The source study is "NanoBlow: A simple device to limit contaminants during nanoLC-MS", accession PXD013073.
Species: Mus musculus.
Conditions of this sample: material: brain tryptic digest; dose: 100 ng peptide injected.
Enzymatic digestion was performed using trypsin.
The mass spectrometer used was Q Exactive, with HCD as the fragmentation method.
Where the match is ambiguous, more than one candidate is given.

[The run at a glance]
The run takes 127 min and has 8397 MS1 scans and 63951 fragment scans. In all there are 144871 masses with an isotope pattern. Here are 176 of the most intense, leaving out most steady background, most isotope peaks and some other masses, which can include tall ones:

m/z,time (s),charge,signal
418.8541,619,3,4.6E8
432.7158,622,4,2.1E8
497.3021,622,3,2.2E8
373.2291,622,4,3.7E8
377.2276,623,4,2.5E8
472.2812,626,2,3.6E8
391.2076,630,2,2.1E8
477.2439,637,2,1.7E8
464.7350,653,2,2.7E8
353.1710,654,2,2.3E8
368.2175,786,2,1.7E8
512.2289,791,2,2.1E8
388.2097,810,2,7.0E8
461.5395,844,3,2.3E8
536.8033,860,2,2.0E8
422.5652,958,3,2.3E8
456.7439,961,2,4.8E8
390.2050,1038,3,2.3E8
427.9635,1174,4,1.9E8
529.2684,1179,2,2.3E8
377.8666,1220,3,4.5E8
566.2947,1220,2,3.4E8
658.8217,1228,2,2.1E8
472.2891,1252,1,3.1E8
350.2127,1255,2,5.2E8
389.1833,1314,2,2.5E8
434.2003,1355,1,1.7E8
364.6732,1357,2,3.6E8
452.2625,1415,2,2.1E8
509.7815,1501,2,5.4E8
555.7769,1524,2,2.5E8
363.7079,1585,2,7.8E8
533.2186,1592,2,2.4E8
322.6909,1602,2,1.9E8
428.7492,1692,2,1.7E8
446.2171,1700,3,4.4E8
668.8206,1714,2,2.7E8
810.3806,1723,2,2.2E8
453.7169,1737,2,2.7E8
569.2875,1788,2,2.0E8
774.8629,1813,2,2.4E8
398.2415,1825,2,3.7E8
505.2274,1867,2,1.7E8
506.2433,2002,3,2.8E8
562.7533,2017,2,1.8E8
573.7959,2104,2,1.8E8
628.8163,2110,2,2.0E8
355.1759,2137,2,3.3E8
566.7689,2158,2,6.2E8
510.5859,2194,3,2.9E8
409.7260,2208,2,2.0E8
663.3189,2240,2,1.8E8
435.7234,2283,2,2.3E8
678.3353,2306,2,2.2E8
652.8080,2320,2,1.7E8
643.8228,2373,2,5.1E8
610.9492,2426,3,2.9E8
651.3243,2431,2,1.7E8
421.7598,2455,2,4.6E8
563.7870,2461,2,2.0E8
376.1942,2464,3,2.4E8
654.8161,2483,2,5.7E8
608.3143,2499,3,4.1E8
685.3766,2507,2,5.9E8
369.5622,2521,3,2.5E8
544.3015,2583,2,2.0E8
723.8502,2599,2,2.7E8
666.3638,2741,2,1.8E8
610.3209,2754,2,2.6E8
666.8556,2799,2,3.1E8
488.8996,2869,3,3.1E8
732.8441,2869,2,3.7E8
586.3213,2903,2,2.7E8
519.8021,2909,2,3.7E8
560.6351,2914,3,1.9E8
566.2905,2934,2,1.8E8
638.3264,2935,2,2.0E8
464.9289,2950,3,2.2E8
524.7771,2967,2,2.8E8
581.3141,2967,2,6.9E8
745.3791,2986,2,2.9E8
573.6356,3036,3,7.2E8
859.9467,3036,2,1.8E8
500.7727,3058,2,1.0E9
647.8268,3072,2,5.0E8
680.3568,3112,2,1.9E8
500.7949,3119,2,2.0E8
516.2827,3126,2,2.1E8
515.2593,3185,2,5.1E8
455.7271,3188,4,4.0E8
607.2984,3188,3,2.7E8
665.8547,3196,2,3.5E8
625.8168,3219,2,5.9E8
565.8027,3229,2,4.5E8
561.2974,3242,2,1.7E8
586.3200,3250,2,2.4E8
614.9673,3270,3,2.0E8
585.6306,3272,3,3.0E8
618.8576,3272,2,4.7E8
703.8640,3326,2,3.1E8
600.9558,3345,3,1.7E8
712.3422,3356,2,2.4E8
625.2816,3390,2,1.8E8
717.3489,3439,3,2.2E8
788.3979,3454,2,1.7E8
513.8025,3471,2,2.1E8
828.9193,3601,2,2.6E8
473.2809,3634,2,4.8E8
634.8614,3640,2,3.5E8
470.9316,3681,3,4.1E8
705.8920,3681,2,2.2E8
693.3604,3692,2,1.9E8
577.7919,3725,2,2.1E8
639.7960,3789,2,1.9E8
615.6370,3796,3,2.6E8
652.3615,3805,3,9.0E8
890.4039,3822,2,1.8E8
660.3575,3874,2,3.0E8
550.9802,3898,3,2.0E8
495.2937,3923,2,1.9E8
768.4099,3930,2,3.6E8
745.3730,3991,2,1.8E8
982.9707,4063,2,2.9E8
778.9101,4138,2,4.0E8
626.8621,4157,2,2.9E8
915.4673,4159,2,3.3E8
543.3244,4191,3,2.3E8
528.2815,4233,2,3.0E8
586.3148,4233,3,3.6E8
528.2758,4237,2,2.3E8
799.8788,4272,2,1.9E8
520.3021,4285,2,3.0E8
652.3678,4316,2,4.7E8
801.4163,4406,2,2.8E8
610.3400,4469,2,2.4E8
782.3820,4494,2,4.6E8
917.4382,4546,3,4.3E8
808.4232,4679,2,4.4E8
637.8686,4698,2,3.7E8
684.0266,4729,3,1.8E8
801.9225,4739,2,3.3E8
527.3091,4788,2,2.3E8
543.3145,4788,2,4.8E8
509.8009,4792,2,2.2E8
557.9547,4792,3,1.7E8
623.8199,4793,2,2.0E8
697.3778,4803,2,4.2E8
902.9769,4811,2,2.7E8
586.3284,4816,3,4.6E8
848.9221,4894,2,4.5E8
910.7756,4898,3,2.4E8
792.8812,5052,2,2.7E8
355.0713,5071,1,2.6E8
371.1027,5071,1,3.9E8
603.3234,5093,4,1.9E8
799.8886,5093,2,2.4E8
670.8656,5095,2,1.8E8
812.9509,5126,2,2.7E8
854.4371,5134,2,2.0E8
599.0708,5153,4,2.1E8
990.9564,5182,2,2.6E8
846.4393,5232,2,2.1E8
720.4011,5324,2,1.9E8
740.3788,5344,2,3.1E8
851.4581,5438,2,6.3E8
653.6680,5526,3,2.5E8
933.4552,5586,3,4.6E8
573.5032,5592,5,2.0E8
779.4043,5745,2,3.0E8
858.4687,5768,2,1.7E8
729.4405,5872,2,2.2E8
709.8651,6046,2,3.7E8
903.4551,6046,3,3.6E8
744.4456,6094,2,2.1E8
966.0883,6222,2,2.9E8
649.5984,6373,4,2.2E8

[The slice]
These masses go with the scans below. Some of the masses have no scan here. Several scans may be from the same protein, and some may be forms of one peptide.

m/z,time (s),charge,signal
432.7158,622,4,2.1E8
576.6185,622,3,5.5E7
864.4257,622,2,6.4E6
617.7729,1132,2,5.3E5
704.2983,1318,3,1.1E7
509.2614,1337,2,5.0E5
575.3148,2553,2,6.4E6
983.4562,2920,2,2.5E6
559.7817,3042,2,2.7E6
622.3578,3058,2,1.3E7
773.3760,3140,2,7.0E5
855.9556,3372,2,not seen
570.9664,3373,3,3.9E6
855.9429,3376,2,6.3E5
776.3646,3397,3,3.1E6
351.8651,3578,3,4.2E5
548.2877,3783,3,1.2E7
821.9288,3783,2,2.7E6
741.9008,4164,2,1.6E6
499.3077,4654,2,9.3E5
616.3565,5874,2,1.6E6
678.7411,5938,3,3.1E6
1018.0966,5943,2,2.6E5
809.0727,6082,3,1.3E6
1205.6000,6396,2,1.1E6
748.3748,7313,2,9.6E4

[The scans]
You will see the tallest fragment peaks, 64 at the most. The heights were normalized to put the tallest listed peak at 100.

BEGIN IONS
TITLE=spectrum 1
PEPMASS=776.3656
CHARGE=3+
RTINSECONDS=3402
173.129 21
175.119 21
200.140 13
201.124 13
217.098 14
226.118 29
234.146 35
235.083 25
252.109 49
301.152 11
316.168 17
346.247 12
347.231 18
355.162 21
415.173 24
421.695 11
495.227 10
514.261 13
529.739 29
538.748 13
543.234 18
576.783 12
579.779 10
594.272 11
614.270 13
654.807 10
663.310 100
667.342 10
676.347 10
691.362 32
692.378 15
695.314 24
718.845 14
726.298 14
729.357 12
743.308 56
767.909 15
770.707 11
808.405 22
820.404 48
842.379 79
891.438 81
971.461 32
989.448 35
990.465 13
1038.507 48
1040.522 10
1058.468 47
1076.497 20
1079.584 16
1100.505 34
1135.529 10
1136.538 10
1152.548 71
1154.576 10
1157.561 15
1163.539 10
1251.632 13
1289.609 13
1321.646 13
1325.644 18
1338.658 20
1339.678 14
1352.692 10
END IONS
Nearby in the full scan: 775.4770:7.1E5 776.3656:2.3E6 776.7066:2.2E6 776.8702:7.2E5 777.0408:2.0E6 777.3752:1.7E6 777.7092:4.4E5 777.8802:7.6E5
Peak identities: y3 346.247, y6 691.362, y7 820.404, y8 891.438, y9 1038.507, y10 1152.548, y10(2+) 576.783, y11 1251.632, y12 1338.658, b2 252.109, b3 415.173, b4 543.234, b5 614.270, b6 743.308, b7 842.379, b7(2+) 421.695, b8 989.448, b8(2+) 495.227, b9 1076.497, b9(2+) 538.748, b11 1289.609, b12(2+) 718.845, y10-NH3 1135.529, y12-NH3 1321.646, b2-NH3 235.083, b6-NH3 726.298, b9-H2O 1058.468, b9-H2O(2+) 529.739, precursor-NH3(3+) 770.707, internal AK 200.140, internal SVN 301.152, y10-NH3 M+1 1136.538
Possible identities:
  NHYQAEVFSVNFAESEEAKK: 0.99
Source protein: Alpha-1-antitrypsin 1-1 (Serpina1a, P07758) (or a close relative)

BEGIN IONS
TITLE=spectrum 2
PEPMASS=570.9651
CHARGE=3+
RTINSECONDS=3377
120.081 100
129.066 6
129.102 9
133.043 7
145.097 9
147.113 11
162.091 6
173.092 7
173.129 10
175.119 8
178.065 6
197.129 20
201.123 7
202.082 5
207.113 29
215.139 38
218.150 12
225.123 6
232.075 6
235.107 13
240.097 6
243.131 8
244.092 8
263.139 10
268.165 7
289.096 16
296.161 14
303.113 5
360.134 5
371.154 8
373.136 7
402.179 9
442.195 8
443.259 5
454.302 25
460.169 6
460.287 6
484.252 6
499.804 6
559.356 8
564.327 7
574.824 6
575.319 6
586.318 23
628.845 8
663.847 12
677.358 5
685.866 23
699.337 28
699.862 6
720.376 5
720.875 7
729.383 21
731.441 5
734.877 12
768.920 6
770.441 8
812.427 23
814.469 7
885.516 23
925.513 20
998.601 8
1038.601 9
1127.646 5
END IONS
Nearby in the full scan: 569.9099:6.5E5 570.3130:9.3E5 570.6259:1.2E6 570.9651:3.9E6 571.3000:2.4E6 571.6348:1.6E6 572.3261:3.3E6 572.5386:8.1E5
Peak identities: y1 147.113, y2 218.150, y4 484.252, y6 699.337, y7 812.427, y8 925.513, y9 1038.601, y11(2+) 663.847, y13(2+) 734.877, b2 243.131, y1-H2O 129.102, y2-NH3 201.123, y10-H2O(2+) 574.824, y10-NH3(2+) 575.319, b2-H2O 225.123, b3-H2O 296.161, a2 215.139, internal AAC[+57.0215] 303.113, internal AC[+57.0215]Q 360.134, internal C[+57.0215]QL 402.179, immonium C(cam) 133.043
Possible identities:
  ELAAC[+57.0215]QLLISQHEAK: 0.99
Source protein: Kinesin heavy chain isoform 5C (Kif5c, P28738)

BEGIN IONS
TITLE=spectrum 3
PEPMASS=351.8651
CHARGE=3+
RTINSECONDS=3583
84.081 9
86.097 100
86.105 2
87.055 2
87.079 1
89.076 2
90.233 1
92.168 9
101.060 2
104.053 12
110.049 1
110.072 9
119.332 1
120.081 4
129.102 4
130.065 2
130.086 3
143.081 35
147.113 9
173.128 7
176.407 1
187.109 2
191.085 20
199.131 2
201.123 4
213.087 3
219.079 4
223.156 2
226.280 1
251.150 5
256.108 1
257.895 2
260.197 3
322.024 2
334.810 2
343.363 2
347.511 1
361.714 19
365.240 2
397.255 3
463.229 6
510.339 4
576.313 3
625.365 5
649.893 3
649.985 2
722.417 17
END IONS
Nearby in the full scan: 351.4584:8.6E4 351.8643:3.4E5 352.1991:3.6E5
Peak identities: y1 147.113, y2 260.197, y3 397.255, y3(2+) 199.131, y4 510.339, y5 625.365, y6 722.417, y6(2+) 361.714, b2 201.123, y1-H2O 129.102, y1-NH3 130.086, a2 173.128, internal SM-CO 191.085, internal PD 213.087, internal SM 219.079, internal LH-CO 223.156, internal LH 251.150, internal PDLH 463.229, internal PDLHL 576.313, immonium K-NH3 84.081, immonium L/I 86.097, immonium M 104.053, immonium H 110.072
Possible identities:
  ISMPDLHLK: 0.99
Source protein: AHNAK nucleoprotein (Ahnak, E9Q616)

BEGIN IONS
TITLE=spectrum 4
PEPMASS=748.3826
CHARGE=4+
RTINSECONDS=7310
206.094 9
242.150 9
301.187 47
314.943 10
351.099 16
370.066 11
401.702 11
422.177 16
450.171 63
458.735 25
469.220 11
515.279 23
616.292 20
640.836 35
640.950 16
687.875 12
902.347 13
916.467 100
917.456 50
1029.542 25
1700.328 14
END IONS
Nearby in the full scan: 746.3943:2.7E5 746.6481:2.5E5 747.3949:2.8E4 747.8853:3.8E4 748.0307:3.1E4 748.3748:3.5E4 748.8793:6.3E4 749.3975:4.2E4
Peak identities: y3 301.187, y8 916.467, y8(2+) 458.735, y9 1029.542, y9(2+) 515.279, internal LGA 242.150
Possible identities:
  GGHVNLTMLGAMQVSKYGDLANWMIPGK via the M+2 peak: 0.50
  GGHVN[+0.9840]LTMLGAMQVSKYGDLANWMIPGK via the M+1 peak: 0.05
Source protein: Succinyl-CoA:3-ketoacid coenzyme A transferase 1, mitochondrial (Oxct1, Q9D0K2), if the peptide is right

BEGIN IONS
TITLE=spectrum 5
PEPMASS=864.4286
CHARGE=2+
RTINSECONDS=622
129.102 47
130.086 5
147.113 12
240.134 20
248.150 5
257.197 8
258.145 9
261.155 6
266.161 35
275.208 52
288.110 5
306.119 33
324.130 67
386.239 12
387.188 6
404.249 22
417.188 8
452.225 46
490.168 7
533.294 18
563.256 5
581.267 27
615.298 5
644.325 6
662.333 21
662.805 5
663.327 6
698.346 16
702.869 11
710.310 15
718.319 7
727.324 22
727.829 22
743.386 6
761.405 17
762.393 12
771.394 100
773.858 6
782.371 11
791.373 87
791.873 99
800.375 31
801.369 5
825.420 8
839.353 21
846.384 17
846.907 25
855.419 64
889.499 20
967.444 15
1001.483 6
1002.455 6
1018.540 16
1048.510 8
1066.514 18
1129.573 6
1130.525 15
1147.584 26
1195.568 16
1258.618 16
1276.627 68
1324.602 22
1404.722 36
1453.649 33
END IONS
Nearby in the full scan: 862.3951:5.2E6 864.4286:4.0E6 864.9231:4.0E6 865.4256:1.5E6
Peak identities: y1 147.113, y4 533.294, y5 662.333, y6 761.405, b8 967.444, b9 1066.514, b10 1195.568, b13(2+) 791.373, y1-H2O 129.102, y1-NH3 130.086, y2-H2O 258.145, y3-H2O 387.188, y5-H2O 644.325, y6-H2O 743.386, b9-H2O 1048.510, b13-H2O(2+) 782.371, precursor-H2O(2+) 855.419, b13(2+) M+1 791.873
Possible identities:
  LDDYFIAEVEKEEK: 0.60
Source protein: YLP motif-containing protein 1 (Ylpm1, Q9R0I7), if the peptide is right

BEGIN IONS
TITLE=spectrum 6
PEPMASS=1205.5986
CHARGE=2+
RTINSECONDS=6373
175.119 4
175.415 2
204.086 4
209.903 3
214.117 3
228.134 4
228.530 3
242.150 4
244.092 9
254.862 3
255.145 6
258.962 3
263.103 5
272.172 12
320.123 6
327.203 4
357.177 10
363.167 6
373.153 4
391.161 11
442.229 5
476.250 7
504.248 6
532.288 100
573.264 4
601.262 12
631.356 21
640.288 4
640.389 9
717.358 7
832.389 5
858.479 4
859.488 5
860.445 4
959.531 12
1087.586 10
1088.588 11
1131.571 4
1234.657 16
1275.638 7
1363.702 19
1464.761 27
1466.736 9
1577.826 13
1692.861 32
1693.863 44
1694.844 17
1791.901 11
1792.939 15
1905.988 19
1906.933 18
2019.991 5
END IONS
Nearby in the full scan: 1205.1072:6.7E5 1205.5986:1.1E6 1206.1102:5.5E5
Peak identities: y1 175.119, y2 272.172, y4 532.288, y5 631.356, y7 858.479, y8 959.531, y9 1087.586, y10 1234.657, y11 1363.702, y12 1464.761, y13 1577.826, y14 1692.861, y16 1905.988, y20(2+) 1131.571, b2 263.103, b3 320.123, b4 391.161, b5 504.248, b7 717.358, b8 832.389, y2-NH3 255.145, b4-H2O 373.153, b6-NH3 601.262, a4 363.167, a5 476.250, internal NV 214.117, internal LN 228.134, internal GAL 242.150, internal DGA 244.092, internal LNV 327.203, internal DGAL 357.177, internal LNVD 442.229, y7 M+1 859.488, y9 M+1 1088.588, y14 M+1 1693.863
Possible identities:
  FDGALNVDLTEFQTNLVPYPR via the M+1 peak: 0.40
Source protein: Tubulin alpha-1A chain (Tuba1a, P68369) (or a close relative), if the peptide is right

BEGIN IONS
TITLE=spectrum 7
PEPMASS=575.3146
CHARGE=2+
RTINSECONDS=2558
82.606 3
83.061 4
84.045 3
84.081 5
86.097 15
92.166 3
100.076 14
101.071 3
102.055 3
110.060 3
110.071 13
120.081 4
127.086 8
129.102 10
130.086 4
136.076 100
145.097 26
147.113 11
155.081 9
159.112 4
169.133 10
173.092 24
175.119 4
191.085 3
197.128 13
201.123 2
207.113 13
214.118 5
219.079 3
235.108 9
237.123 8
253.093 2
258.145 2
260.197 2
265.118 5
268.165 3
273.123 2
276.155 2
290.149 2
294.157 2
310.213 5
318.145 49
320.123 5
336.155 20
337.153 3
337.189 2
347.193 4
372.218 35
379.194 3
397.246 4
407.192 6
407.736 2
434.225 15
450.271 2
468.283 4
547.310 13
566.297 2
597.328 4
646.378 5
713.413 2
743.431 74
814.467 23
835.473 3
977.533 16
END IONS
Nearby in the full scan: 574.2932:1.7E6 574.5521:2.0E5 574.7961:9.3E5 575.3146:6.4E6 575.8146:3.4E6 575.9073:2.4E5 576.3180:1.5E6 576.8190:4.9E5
Peak identities: y1 147.113, y2 276.155, y3 347.193, y4 434.225, y5 547.310, y6 646.378, y7 743.431, y7(2+) 372.218, y8 814.467, y8(2+) 407.736, y9 977.533, b2 173.092, b3 336.155, b4 407.192, y1-H2O 129.102, y1-NH3 130.086, y2-H2O 258.145, b2-H2O 155.081, b3-H2O 318.145, a2 145.097, internal PV-CO 169.133, internal PV 197.128, internal IS 201.123, internal YA-CO 207.113, internal YA 235.108, internal TY-CO 237.123, internal TY 265.118, internal APV 268.165, internal PVI 310.213, internal PVIS 397.246, internal PVISA 468.283, internal PVISAE 597.328, immonium E-H2O 84.045, immonium K-NH3 84.081, immonium L/I 86.097, immonium E 102.055, immonium Y 136.076
Possible identities:
  ATYAPVISAEK: 0.99
Source protein: Tubulin alpha-1A chain (Tuba1a, P68369) (or a close relative)

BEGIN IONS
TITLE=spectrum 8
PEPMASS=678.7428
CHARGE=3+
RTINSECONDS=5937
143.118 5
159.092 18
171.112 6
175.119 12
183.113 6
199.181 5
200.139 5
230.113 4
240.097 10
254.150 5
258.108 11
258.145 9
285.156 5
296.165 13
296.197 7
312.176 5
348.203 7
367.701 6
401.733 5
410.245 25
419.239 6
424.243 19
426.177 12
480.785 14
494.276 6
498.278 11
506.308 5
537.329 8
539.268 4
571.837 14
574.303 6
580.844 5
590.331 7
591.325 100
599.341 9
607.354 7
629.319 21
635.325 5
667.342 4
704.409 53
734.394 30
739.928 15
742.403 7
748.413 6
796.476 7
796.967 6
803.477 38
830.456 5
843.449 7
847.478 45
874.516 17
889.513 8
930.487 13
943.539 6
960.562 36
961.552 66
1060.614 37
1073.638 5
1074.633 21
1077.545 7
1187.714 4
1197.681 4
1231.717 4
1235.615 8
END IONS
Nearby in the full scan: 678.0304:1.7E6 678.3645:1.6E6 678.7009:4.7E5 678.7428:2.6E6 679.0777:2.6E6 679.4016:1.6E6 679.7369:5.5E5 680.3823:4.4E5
Peak identities: y1 175.119, y4 494.276, y5 591.325, y5(2+) 296.165, y6 704.409, y7 803.477, y8 874.516, y9 961.552, y10 1074.633, y11 1187.714, b5 506.308, b7 734.394, b7(2+) 367.701, b8 847.478, b8(2+) 424.243, b9 960.562, b9(2+) 480.785, b10 1073.638, b10(2+) 537.329, b11(2+) 580.844, b12 1231.717, y5-NH3 574.303, b8-NH3 830.456, b9-NH3 943.539, b11-H2O(2+) 571.837, b12-H2O(2+) 607.354, internal LG-CO 143.118, internal LG 171.112, internal SAV 258.145
Possible identities:
  VLGHVNNILISAVLPTAFR: 0.90
Source protein: Ganglioside-induced differentiation-associated protein 1 (Gdap1, O88741)

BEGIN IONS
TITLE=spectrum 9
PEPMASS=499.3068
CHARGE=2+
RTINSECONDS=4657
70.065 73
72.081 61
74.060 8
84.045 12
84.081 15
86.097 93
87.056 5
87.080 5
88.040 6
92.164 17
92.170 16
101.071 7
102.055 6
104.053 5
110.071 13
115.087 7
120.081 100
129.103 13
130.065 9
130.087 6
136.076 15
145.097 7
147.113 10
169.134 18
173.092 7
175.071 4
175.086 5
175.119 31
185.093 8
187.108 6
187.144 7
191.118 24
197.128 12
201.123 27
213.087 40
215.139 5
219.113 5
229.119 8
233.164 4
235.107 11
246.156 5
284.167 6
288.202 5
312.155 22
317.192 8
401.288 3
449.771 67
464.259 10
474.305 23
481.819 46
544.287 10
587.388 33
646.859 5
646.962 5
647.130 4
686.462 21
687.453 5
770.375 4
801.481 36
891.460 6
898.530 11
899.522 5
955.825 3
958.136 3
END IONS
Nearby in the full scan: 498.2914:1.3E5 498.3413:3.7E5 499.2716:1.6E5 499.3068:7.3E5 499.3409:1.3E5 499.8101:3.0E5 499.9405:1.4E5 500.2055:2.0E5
Peak identities: y1 175.119, y4 474.305, y5 587.388, y6 686.462, y7 801.481, y8 898.530, y8(2+) 449.771, b2 197.128, b3 312.155, a2 169.134, internal PD-CO 185.093, internal LS 201.123, internal PD 213.087, immonium P 70.065, immonium V 72.081, immonium L/I 86.097, immonium D 88.040
Possible identities:
  VPDVLSLVR: 0.99
Source protein: calcium/calmodulin-dependent protein kinase (Camk2b, Q5SVJ0)

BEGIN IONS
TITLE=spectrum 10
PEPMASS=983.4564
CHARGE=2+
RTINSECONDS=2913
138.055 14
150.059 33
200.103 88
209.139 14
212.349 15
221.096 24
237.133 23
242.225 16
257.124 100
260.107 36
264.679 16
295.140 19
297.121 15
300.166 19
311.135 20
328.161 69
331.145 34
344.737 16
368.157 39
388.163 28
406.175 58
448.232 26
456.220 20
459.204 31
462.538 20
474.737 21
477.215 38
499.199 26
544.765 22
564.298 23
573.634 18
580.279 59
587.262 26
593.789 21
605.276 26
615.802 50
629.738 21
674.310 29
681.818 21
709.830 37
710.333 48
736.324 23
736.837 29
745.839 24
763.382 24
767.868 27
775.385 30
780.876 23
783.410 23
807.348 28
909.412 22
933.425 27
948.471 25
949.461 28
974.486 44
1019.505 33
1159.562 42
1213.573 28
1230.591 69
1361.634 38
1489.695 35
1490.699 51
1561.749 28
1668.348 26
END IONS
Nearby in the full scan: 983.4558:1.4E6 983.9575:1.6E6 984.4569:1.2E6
Peak identities: y1 150.059, y2 221.096, y4 406.175, y5 477.215, y7 605.276, y8 736.324, y9 807.348, b4 448.232, b7 775.385, b9 974.486, b10(2+) 544.765, b11 1159.562, b11(2+) 580.279, b12 1230.591, b12(2+) 615.802, b13 1361.634, b14(2+) 709.830, b15 1489.695, b16(2+) 780.876, y3-H2O 260.107, y4-H2O 388.163, b3-H2O 331.145, b12-NH3 1213.573, b15-NH3(2+) 736.837, internal GAA 200.103, internal NAA 257.124, internal QQA 328.161, b14(2+) M+1 710.333, b15 M+1 1490.699
Possible identities:
  NPHVQQAAQNAAMGAAQGAM: 0.99
Source protein: Secretory carrier-associated membrane protein 5 (Scamp5, Q9JKD3)

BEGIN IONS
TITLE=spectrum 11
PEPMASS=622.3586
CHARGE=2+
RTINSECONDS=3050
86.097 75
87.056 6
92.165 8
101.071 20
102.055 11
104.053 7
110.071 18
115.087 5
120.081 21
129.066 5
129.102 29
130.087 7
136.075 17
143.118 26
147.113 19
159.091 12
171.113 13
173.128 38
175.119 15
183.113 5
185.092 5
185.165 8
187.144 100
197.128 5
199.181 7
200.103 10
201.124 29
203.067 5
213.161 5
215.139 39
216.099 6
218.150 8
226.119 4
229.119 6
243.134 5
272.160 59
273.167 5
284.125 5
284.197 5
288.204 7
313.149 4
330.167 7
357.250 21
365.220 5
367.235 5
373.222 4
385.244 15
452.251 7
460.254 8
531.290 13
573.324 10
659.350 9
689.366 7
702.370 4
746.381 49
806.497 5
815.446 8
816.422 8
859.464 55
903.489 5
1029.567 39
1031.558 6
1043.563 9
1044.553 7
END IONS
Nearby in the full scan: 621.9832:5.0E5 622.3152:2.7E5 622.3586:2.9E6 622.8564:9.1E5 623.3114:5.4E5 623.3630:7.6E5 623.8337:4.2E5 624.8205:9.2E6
Peak identities: y1 175.119, y3 373.222, y4 460.254, y5 531.290, y6 659.350, y7 746.381, y8 859.464, y10 1029.567, b2 215.139, b3 272.160, b4 385.244, b2-H2O 197.128, b4-H2O 367.235, a2 187.144, a4 357.250, internal LG-CO 143.118, internal LG 171.113, internal QA 200.103, internal SQ 216.099, internal LGI 284.197, immonium L/I 86.097, immonium Q 101.071
Possible identities:
  TLGIISQASTPR: 0.99
Source protein: Dematin (Dmtn, Q9WV69)
Probable second peptide in the scan: TVEVLEPEVTK, 2+, precursor 622.34. Ions: y1 147.113, b2 201.124, b3 330.167, y5 573.324, y6 702.370, y9 1043.563

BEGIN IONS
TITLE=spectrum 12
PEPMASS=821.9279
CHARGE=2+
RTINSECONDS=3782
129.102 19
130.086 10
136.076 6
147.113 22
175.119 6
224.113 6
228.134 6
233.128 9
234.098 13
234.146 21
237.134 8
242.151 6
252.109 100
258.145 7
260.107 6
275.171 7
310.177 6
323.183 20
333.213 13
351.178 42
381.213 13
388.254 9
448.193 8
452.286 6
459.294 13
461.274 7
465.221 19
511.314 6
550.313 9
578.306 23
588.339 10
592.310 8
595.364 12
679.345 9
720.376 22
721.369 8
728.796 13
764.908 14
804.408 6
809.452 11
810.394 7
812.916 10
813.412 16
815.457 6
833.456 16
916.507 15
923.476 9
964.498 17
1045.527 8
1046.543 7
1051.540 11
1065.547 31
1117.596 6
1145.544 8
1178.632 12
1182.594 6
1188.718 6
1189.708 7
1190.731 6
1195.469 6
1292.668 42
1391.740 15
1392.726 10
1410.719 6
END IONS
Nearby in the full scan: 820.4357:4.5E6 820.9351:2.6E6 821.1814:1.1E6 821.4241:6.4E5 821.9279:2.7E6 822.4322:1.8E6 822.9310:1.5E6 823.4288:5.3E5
Peak identities: y1 147.113, y2 234.146, y3 333.213, y4 461.274, y5 592.310, y7 720.376, y8 833.456, y9 964.498, y10 1065.547, y11 1178.632, y12 1292.668, y13 1391.740, y14(2+) 764.908, b3 252.109, b4 351.178, b5 465.221, b6 578.306, b7 679.345, b8 810.394, b9 923.476, b11 1051.540, b12 1182.594, y1-H2O 129.102, y1-NH3 130.086, y8-H2O 815.457, b3-H2O 234.098, b5-NH3 448.193, a3 224.113, a4 323.183, a6 550.313, precursor-H2O(2+) 812.916, precursor-NH3(2+) 813.412, internal NL 228.134, internal HV 237.134, internal LGA 242.151, internal MQ 260.107
Possible identities:
  GGHVNLTMLGAMQVSK: 0.99
Source protein: Succinyl-CoA:3-ketoacid coenzyme A transferase 1, mitochondrial (Oxct1, Q9D0K2)

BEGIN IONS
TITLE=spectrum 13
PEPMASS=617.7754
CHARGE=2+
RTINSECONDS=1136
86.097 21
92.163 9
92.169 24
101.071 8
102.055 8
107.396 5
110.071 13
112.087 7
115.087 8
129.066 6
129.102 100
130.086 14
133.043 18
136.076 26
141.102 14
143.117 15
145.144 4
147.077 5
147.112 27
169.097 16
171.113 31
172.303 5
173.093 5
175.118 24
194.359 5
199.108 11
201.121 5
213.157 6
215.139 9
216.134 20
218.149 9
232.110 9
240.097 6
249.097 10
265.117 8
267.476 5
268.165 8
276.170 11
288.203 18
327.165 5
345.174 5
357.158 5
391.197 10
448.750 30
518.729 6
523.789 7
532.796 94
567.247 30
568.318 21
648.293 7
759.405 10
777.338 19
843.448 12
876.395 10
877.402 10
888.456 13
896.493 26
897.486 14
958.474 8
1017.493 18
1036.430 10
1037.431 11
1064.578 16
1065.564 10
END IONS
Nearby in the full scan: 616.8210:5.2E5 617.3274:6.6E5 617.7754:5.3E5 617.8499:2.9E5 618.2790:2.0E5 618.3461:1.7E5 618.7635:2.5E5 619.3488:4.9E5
Peak identities: y1 175.118, y5 648.293, y6 777.338, y7 876.395, y8 1036.430, y8(2+) 518.729, y9(2+) 567.247, b2 199.108, a2 171.113, immonium Q 101.071, immonium E 102.055, immonium R-NH3 112.087, immonium C(cam) 133.043, y7 M+1 877.402, y8 M+1 1037.431
Possible identities:
  TPC[+57.0215]VEEEQSR: 0.99
Source protein: Tau-tubulin kinase 1 (Ttbk1, Q6PCN3)

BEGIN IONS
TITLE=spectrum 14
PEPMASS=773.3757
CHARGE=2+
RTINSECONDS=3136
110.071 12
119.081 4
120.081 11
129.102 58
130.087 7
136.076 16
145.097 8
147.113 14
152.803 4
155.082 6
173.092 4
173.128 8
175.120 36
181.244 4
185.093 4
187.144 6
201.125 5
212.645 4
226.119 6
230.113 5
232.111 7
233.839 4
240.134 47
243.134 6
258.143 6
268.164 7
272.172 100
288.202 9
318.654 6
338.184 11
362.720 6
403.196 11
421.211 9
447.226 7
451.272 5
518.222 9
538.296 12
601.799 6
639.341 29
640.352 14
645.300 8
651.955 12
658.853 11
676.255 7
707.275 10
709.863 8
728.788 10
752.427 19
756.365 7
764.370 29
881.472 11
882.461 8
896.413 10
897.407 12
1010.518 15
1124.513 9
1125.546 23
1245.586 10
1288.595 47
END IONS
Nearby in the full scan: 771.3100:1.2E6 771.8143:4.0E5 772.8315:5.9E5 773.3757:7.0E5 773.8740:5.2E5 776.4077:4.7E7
Peak identities: y1 175.120, y2 338.184, y3 451.272, y4 538.296, y5 639.341, y6 752.427, y7 881.472, y8 1010.518, y9 1125.546, y10 1288.595, b2 258.143, b3 421.211, b2-H2O 240.134, b3-H2O 403.196, b4-H2O 518.222, precursor-H2O(2+) 764.370, internal SL-CO 173.128, internal SL 201.125, internal EI 243.134, immonium Y 136.076
Possible identities:
  EKYDEEITSLYR: 0.99
Source protein: Kinesin heavy chain isoform 5C (Kif5c, P28738)

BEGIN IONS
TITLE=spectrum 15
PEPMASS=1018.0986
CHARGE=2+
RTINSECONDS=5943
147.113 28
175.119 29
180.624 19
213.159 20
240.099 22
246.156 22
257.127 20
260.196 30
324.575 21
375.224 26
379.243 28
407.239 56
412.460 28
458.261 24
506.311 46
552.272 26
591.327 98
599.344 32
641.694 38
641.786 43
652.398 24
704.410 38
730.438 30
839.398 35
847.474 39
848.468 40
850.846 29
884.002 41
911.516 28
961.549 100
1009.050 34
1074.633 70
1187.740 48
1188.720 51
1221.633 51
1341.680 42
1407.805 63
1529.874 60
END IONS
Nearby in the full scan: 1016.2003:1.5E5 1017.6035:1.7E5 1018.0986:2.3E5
Peak identities: y1 175.119, y5 591.327, y6 704.410, y14 1529.874, b2 213.159, b4 407.239, b5 506.311, b8 848.468, b9 961.549, b10 1074.633, a4 379.243
Possible identities:
  VLGHVN[+0.9840]NILISAVLPTAFR: 0.35
  VLGHVNN[+0.9840]ILISAVLPTAFR: 0.35
  VLGHVNNILISAVLPTAFR via the M+1 peak: 0.10
Source protein: Ganglioside-induced differentiation-associated protein 1 (Gdap1, O88741), if the peptide is right

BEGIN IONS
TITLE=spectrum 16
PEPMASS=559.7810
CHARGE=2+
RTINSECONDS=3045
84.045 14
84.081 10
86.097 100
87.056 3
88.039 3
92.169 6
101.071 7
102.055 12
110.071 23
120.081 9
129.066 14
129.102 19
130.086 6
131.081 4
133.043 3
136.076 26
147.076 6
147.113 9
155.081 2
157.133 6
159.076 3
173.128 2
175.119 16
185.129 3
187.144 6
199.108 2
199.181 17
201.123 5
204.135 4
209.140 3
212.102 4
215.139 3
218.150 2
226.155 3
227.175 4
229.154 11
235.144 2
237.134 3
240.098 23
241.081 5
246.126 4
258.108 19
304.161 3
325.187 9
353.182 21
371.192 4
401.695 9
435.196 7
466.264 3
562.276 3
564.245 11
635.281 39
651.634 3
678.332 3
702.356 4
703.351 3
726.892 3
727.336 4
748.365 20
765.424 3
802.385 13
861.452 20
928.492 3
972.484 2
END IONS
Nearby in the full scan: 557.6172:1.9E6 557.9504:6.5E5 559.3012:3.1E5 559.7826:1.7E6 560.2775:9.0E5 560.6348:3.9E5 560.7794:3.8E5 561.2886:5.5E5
Peak identities: y1 175.119, y2 304.161, y4 564.245, y5 635.281, y6 748.365, y7 861.452, b2 258.108, b3 371.192, y8-NH3 972.484, b2-H2O 240.098, b2-NH3 241.081, b3-H2O 353.182, b4-H2O 466.264, a1 102.055, internal LA-CO 157.133, internal LA 185.129, internal LL-CO 199.181, internal LL 227.175, immonium E-H2O 84.045, immonium L/I 86.097, immonium Q 101.071
Possible identities:
  EQLLAEMER: 0.99
Source protein: Liprin-alpha-3 (Ppfia3, P60469)

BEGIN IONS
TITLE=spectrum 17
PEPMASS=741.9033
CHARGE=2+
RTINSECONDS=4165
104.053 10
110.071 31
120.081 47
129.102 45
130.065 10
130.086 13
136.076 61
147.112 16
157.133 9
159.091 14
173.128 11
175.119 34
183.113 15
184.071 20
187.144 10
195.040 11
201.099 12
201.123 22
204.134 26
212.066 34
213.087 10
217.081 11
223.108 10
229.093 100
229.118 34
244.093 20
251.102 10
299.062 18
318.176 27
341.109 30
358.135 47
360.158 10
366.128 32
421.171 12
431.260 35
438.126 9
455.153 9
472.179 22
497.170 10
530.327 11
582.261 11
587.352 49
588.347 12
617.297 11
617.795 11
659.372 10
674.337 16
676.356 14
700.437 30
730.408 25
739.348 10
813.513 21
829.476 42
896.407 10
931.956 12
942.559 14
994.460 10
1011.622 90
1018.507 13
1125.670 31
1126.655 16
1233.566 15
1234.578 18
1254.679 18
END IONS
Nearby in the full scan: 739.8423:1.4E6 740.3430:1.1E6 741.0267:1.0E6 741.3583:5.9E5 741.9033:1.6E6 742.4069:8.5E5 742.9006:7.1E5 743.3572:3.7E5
Peak identities: y1 147.112, y2 204.134, y3 318.176, y4 431.260, y5 530.327, y6 587.352, y7 700.437, y8 813.513, y10 1011.622, y11 1125.670, b2 229.093, b3 358.135, b4 472.179, y1-H2O 129.102, y1-NH3 130.086, y13-NH3(2+) 676.356, b2-NH3 212.066, b3-NH3 341.109, b4-NH3 455.153, a2 201.099, internal NE 244.093
Possible identities:
  NNENPTLLGVLNGK: 0.99
Source protein: 1-acyl-sn-glycerol-3-phosphate acyltransferase delta (Agpat4, Q8K4X7)

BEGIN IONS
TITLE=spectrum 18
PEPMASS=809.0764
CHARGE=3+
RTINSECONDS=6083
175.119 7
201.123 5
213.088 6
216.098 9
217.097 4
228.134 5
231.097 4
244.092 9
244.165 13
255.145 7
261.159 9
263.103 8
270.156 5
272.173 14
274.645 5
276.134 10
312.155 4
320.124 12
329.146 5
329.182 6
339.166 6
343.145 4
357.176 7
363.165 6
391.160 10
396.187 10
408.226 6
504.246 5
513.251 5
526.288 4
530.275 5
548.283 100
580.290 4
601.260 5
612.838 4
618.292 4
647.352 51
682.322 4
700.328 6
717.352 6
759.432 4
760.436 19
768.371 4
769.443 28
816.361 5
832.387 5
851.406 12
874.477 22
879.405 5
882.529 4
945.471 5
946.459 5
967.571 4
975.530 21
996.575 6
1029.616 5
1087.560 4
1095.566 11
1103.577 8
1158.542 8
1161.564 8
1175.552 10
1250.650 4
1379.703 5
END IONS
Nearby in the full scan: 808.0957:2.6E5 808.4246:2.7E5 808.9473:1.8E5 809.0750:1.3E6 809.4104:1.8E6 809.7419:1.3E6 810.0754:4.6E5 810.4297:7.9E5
Peak identities: y1 175.119, y2 272.173, y4 548.283, y4(2+) 274.645, y5 647.352, y6 760.436, y7 874.477, y8 975.530, y9 1103.577, y10 1250.650, y11 1379.703, b2 263.103, b3 320.124, b4 391.160, b5 504.246, b6 618.292, b7 717.352, b8 832.387, b9 945.471, b11 1175.552, y2-NH3 255.145, y4-H2O 530.275, b6-NH3 601.260, b7-NH3 700.328, b11-NH3 1158.542, a4 363.165, internal TE-H2O 213.088, internal TN 216.098, internal LN 228.134, internal TE 231.097, internal DGA 244.092, internal FQ 276.134, internal NVD 329.146, internal TNL 329.182, internal DGAL 357.176
Possible identities:
  FDGALNVDLTEFQTNLVP[+15.9949]YPR: 0.75
Source protein: Tubulin alpha-1A chain (Tuba1a, P68369) (or a close relative), if the peptide is right

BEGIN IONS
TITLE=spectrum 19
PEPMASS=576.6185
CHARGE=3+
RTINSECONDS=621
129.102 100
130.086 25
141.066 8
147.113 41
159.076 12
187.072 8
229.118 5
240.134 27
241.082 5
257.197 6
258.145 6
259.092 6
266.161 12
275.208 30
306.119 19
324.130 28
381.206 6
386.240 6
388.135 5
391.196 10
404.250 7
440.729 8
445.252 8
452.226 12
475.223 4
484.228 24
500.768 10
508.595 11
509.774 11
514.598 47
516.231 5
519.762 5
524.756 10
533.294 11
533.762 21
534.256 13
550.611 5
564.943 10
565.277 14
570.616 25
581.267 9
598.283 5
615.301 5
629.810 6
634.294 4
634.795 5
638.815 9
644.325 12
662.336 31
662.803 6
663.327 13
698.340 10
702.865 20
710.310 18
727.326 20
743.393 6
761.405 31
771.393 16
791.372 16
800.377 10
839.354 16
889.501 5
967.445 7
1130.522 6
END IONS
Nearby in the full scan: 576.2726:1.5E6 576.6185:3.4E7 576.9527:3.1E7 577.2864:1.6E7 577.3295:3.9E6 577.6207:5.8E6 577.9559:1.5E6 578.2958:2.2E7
Peak identities: y1 147.113, y4 533.294, y5 662.336, y6 761.405, y6(2+) 381.206, b2 229.118, b8 967.445, b13(2+) 791.372, y1-H2O 129.102, y1-NH3 130.086, y2-H2O 258.145, y5-H2O 644.325, y6-H2O 743.393, precursor-H2O(3+) 570.616, internal EKEE 516.231
Possible identities:
  LDDYFIAEVEKEEK: 0.90
Source protein: YLP motif-containing protein 1 (Ylpm1, Q9R0I7)

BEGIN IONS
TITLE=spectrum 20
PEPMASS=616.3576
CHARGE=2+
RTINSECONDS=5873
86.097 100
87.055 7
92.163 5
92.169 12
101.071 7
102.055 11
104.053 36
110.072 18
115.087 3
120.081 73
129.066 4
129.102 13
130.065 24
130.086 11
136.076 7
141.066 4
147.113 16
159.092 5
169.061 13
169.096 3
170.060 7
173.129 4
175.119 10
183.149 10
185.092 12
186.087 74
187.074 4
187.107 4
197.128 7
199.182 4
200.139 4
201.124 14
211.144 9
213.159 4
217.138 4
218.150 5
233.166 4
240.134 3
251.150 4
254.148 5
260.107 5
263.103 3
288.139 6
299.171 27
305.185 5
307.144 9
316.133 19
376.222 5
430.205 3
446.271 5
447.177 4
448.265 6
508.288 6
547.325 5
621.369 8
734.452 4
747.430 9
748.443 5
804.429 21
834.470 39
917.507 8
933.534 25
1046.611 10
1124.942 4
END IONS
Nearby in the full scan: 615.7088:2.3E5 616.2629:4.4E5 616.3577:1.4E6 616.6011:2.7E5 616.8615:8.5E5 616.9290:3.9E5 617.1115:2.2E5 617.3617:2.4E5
Peak identities: y1 175.119, y4 446.271, y5 547.325, y7 747.430, y8 834.470, y9 933.534, y10 1046.611, b2 186.087, b3 299.171, b2-NH3 169.061, immonium L/I 86.097, immonium Q 101.071
Possible identities:
  GQIVSSITASLR: 0.99
Source protein: Tubulin alpha-1A chain (Tuba1a, P68369) (or a close relative)

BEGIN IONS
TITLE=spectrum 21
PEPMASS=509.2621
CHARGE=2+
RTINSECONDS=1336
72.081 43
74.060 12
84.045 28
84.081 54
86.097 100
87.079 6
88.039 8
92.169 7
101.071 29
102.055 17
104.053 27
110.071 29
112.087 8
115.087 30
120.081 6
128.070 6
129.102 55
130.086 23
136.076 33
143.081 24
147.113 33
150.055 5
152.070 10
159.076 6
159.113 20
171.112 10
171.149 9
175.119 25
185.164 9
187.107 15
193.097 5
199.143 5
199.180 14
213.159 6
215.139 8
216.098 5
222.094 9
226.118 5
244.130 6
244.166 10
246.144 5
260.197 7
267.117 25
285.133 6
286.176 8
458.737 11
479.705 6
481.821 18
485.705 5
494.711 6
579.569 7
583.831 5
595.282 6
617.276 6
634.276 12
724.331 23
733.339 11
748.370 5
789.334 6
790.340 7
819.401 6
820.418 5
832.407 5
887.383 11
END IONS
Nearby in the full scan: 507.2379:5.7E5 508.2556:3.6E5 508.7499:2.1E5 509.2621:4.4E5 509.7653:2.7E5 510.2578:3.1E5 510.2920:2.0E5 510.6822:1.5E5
Peak identities: -
Possible identities: not identified

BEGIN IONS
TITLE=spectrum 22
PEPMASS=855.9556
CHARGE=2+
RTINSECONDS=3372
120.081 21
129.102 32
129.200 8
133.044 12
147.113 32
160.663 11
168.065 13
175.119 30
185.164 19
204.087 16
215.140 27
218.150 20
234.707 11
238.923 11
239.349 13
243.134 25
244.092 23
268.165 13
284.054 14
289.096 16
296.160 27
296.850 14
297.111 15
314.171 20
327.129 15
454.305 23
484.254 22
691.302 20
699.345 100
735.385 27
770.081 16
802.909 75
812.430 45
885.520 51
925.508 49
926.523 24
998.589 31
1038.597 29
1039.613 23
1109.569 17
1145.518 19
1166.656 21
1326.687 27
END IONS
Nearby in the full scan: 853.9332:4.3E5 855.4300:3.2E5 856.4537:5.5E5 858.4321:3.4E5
The same neutral mass as scan 2, in a different charge state and at about the same time. The peaks in common include scan 2's b2, y1, y2, y4, y6, y7, y8 and y9.
Peak identities: y1 147.113, y2 218.150, y4 484.254, y6 699.345, y7 812.430, y8 925.508, y9 1038.597, y10 1166.656, y11 1326.687, b2 243.134, b3 314.171, y1-H2O 129.102, b3-H2O 296.160, a2 215.140, internal C[+57.0215]Q 289.096, immonium C(cam) 133.044
Possible identities:
  ELAAC[+57.0215]QLLISQHEAK: 0.99
Source protein: Kinesin heavy chain isoform 5C (Kif5c, P28738)

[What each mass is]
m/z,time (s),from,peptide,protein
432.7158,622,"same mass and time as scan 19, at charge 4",LDDYFIAEVEKEEK,Ylpm1
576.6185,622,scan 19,LDDYFIAEVEKEEK,Ylpm1
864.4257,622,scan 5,LDDYFIAEVEKEEK (uncertain),"Ylpm1, if the peptide is right"
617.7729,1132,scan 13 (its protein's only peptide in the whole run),TPC[+57.0215]VEEEQSR,Ttbk1 (rests on one peptide)
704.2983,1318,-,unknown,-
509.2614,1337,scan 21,unknown,-
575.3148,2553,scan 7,ATYAPVISAEK,Tuba1a (or a close relative)
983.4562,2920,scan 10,NPHVQQAAQNAAMGAAQGAM,Scamp5
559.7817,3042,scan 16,EQLLAEMER,Ppfia3
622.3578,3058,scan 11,TLGIISQASTPR,Dmtn
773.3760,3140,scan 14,EKYDEEITSLYR,Kif5c
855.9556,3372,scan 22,ELAAC[+57.0215]QLLISQHEAK,Kif5c
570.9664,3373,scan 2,ELAAC[+57.0215]QLLISQHEAK,Kif5c
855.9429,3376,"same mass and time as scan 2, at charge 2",ELAAC[+57.0215]QLLISQHEAK,Kif5c
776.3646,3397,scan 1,NHYQAEVFSVNFAESEEAKK,Serpina1a (or a close relative)
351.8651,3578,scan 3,ISMPDLHLK,Ahnak
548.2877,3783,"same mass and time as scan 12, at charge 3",GGHVNLTMLGAMQVSK,Oxct1
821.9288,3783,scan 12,GGHVNLTMLGAMQVSK,Oxct1
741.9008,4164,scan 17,NNENPTLLGVLNGK,Agpat4
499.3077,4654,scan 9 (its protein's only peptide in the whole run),VPDVLSLVR,Camk2b (rests on one peptide)
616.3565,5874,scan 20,GQIVSSITASLR,Tuba1a (or a close relative)
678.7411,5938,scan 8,VLGHVNNILISAVLPTAFR,Gdap1
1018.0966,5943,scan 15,VLGHVN[+0.9840]NILISAVLPTAFR (only a guess),"Gdap1, if the peptide is right"
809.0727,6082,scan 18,FDGALNVDLTEFQTNLVP[+15.9949]YPR (uncertain),"Tuba1a (or a close relative), if the peptide is right"
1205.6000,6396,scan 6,FDGALNVDLTEFQTNLVPYPR via the M+1 peak (only a guess),"Tuba1a (or a close relative), if the peptide is right"
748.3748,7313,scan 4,GGHVNLTMLGAMQVSKYGDLANWMIPGK via the M+2 peak (uncertain),"Oxct1, if the peptide is right"

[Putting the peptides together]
- Scans 2, 14 and 22: 2 peptides of Kinesin heavy chain isoform 5C (Kif5c, P28738). These scans cover residues 414-425 and 624-638 of its 956 residues.
- Scans 7 and 20: 2 peptides of Tubulin alpha-1A chain (Tuba1a, P68369). These scans cover residues 232-243 and 270-280 of its 451 residues. Each could also come from a close relative. Scans 6 and 18 may belong here too.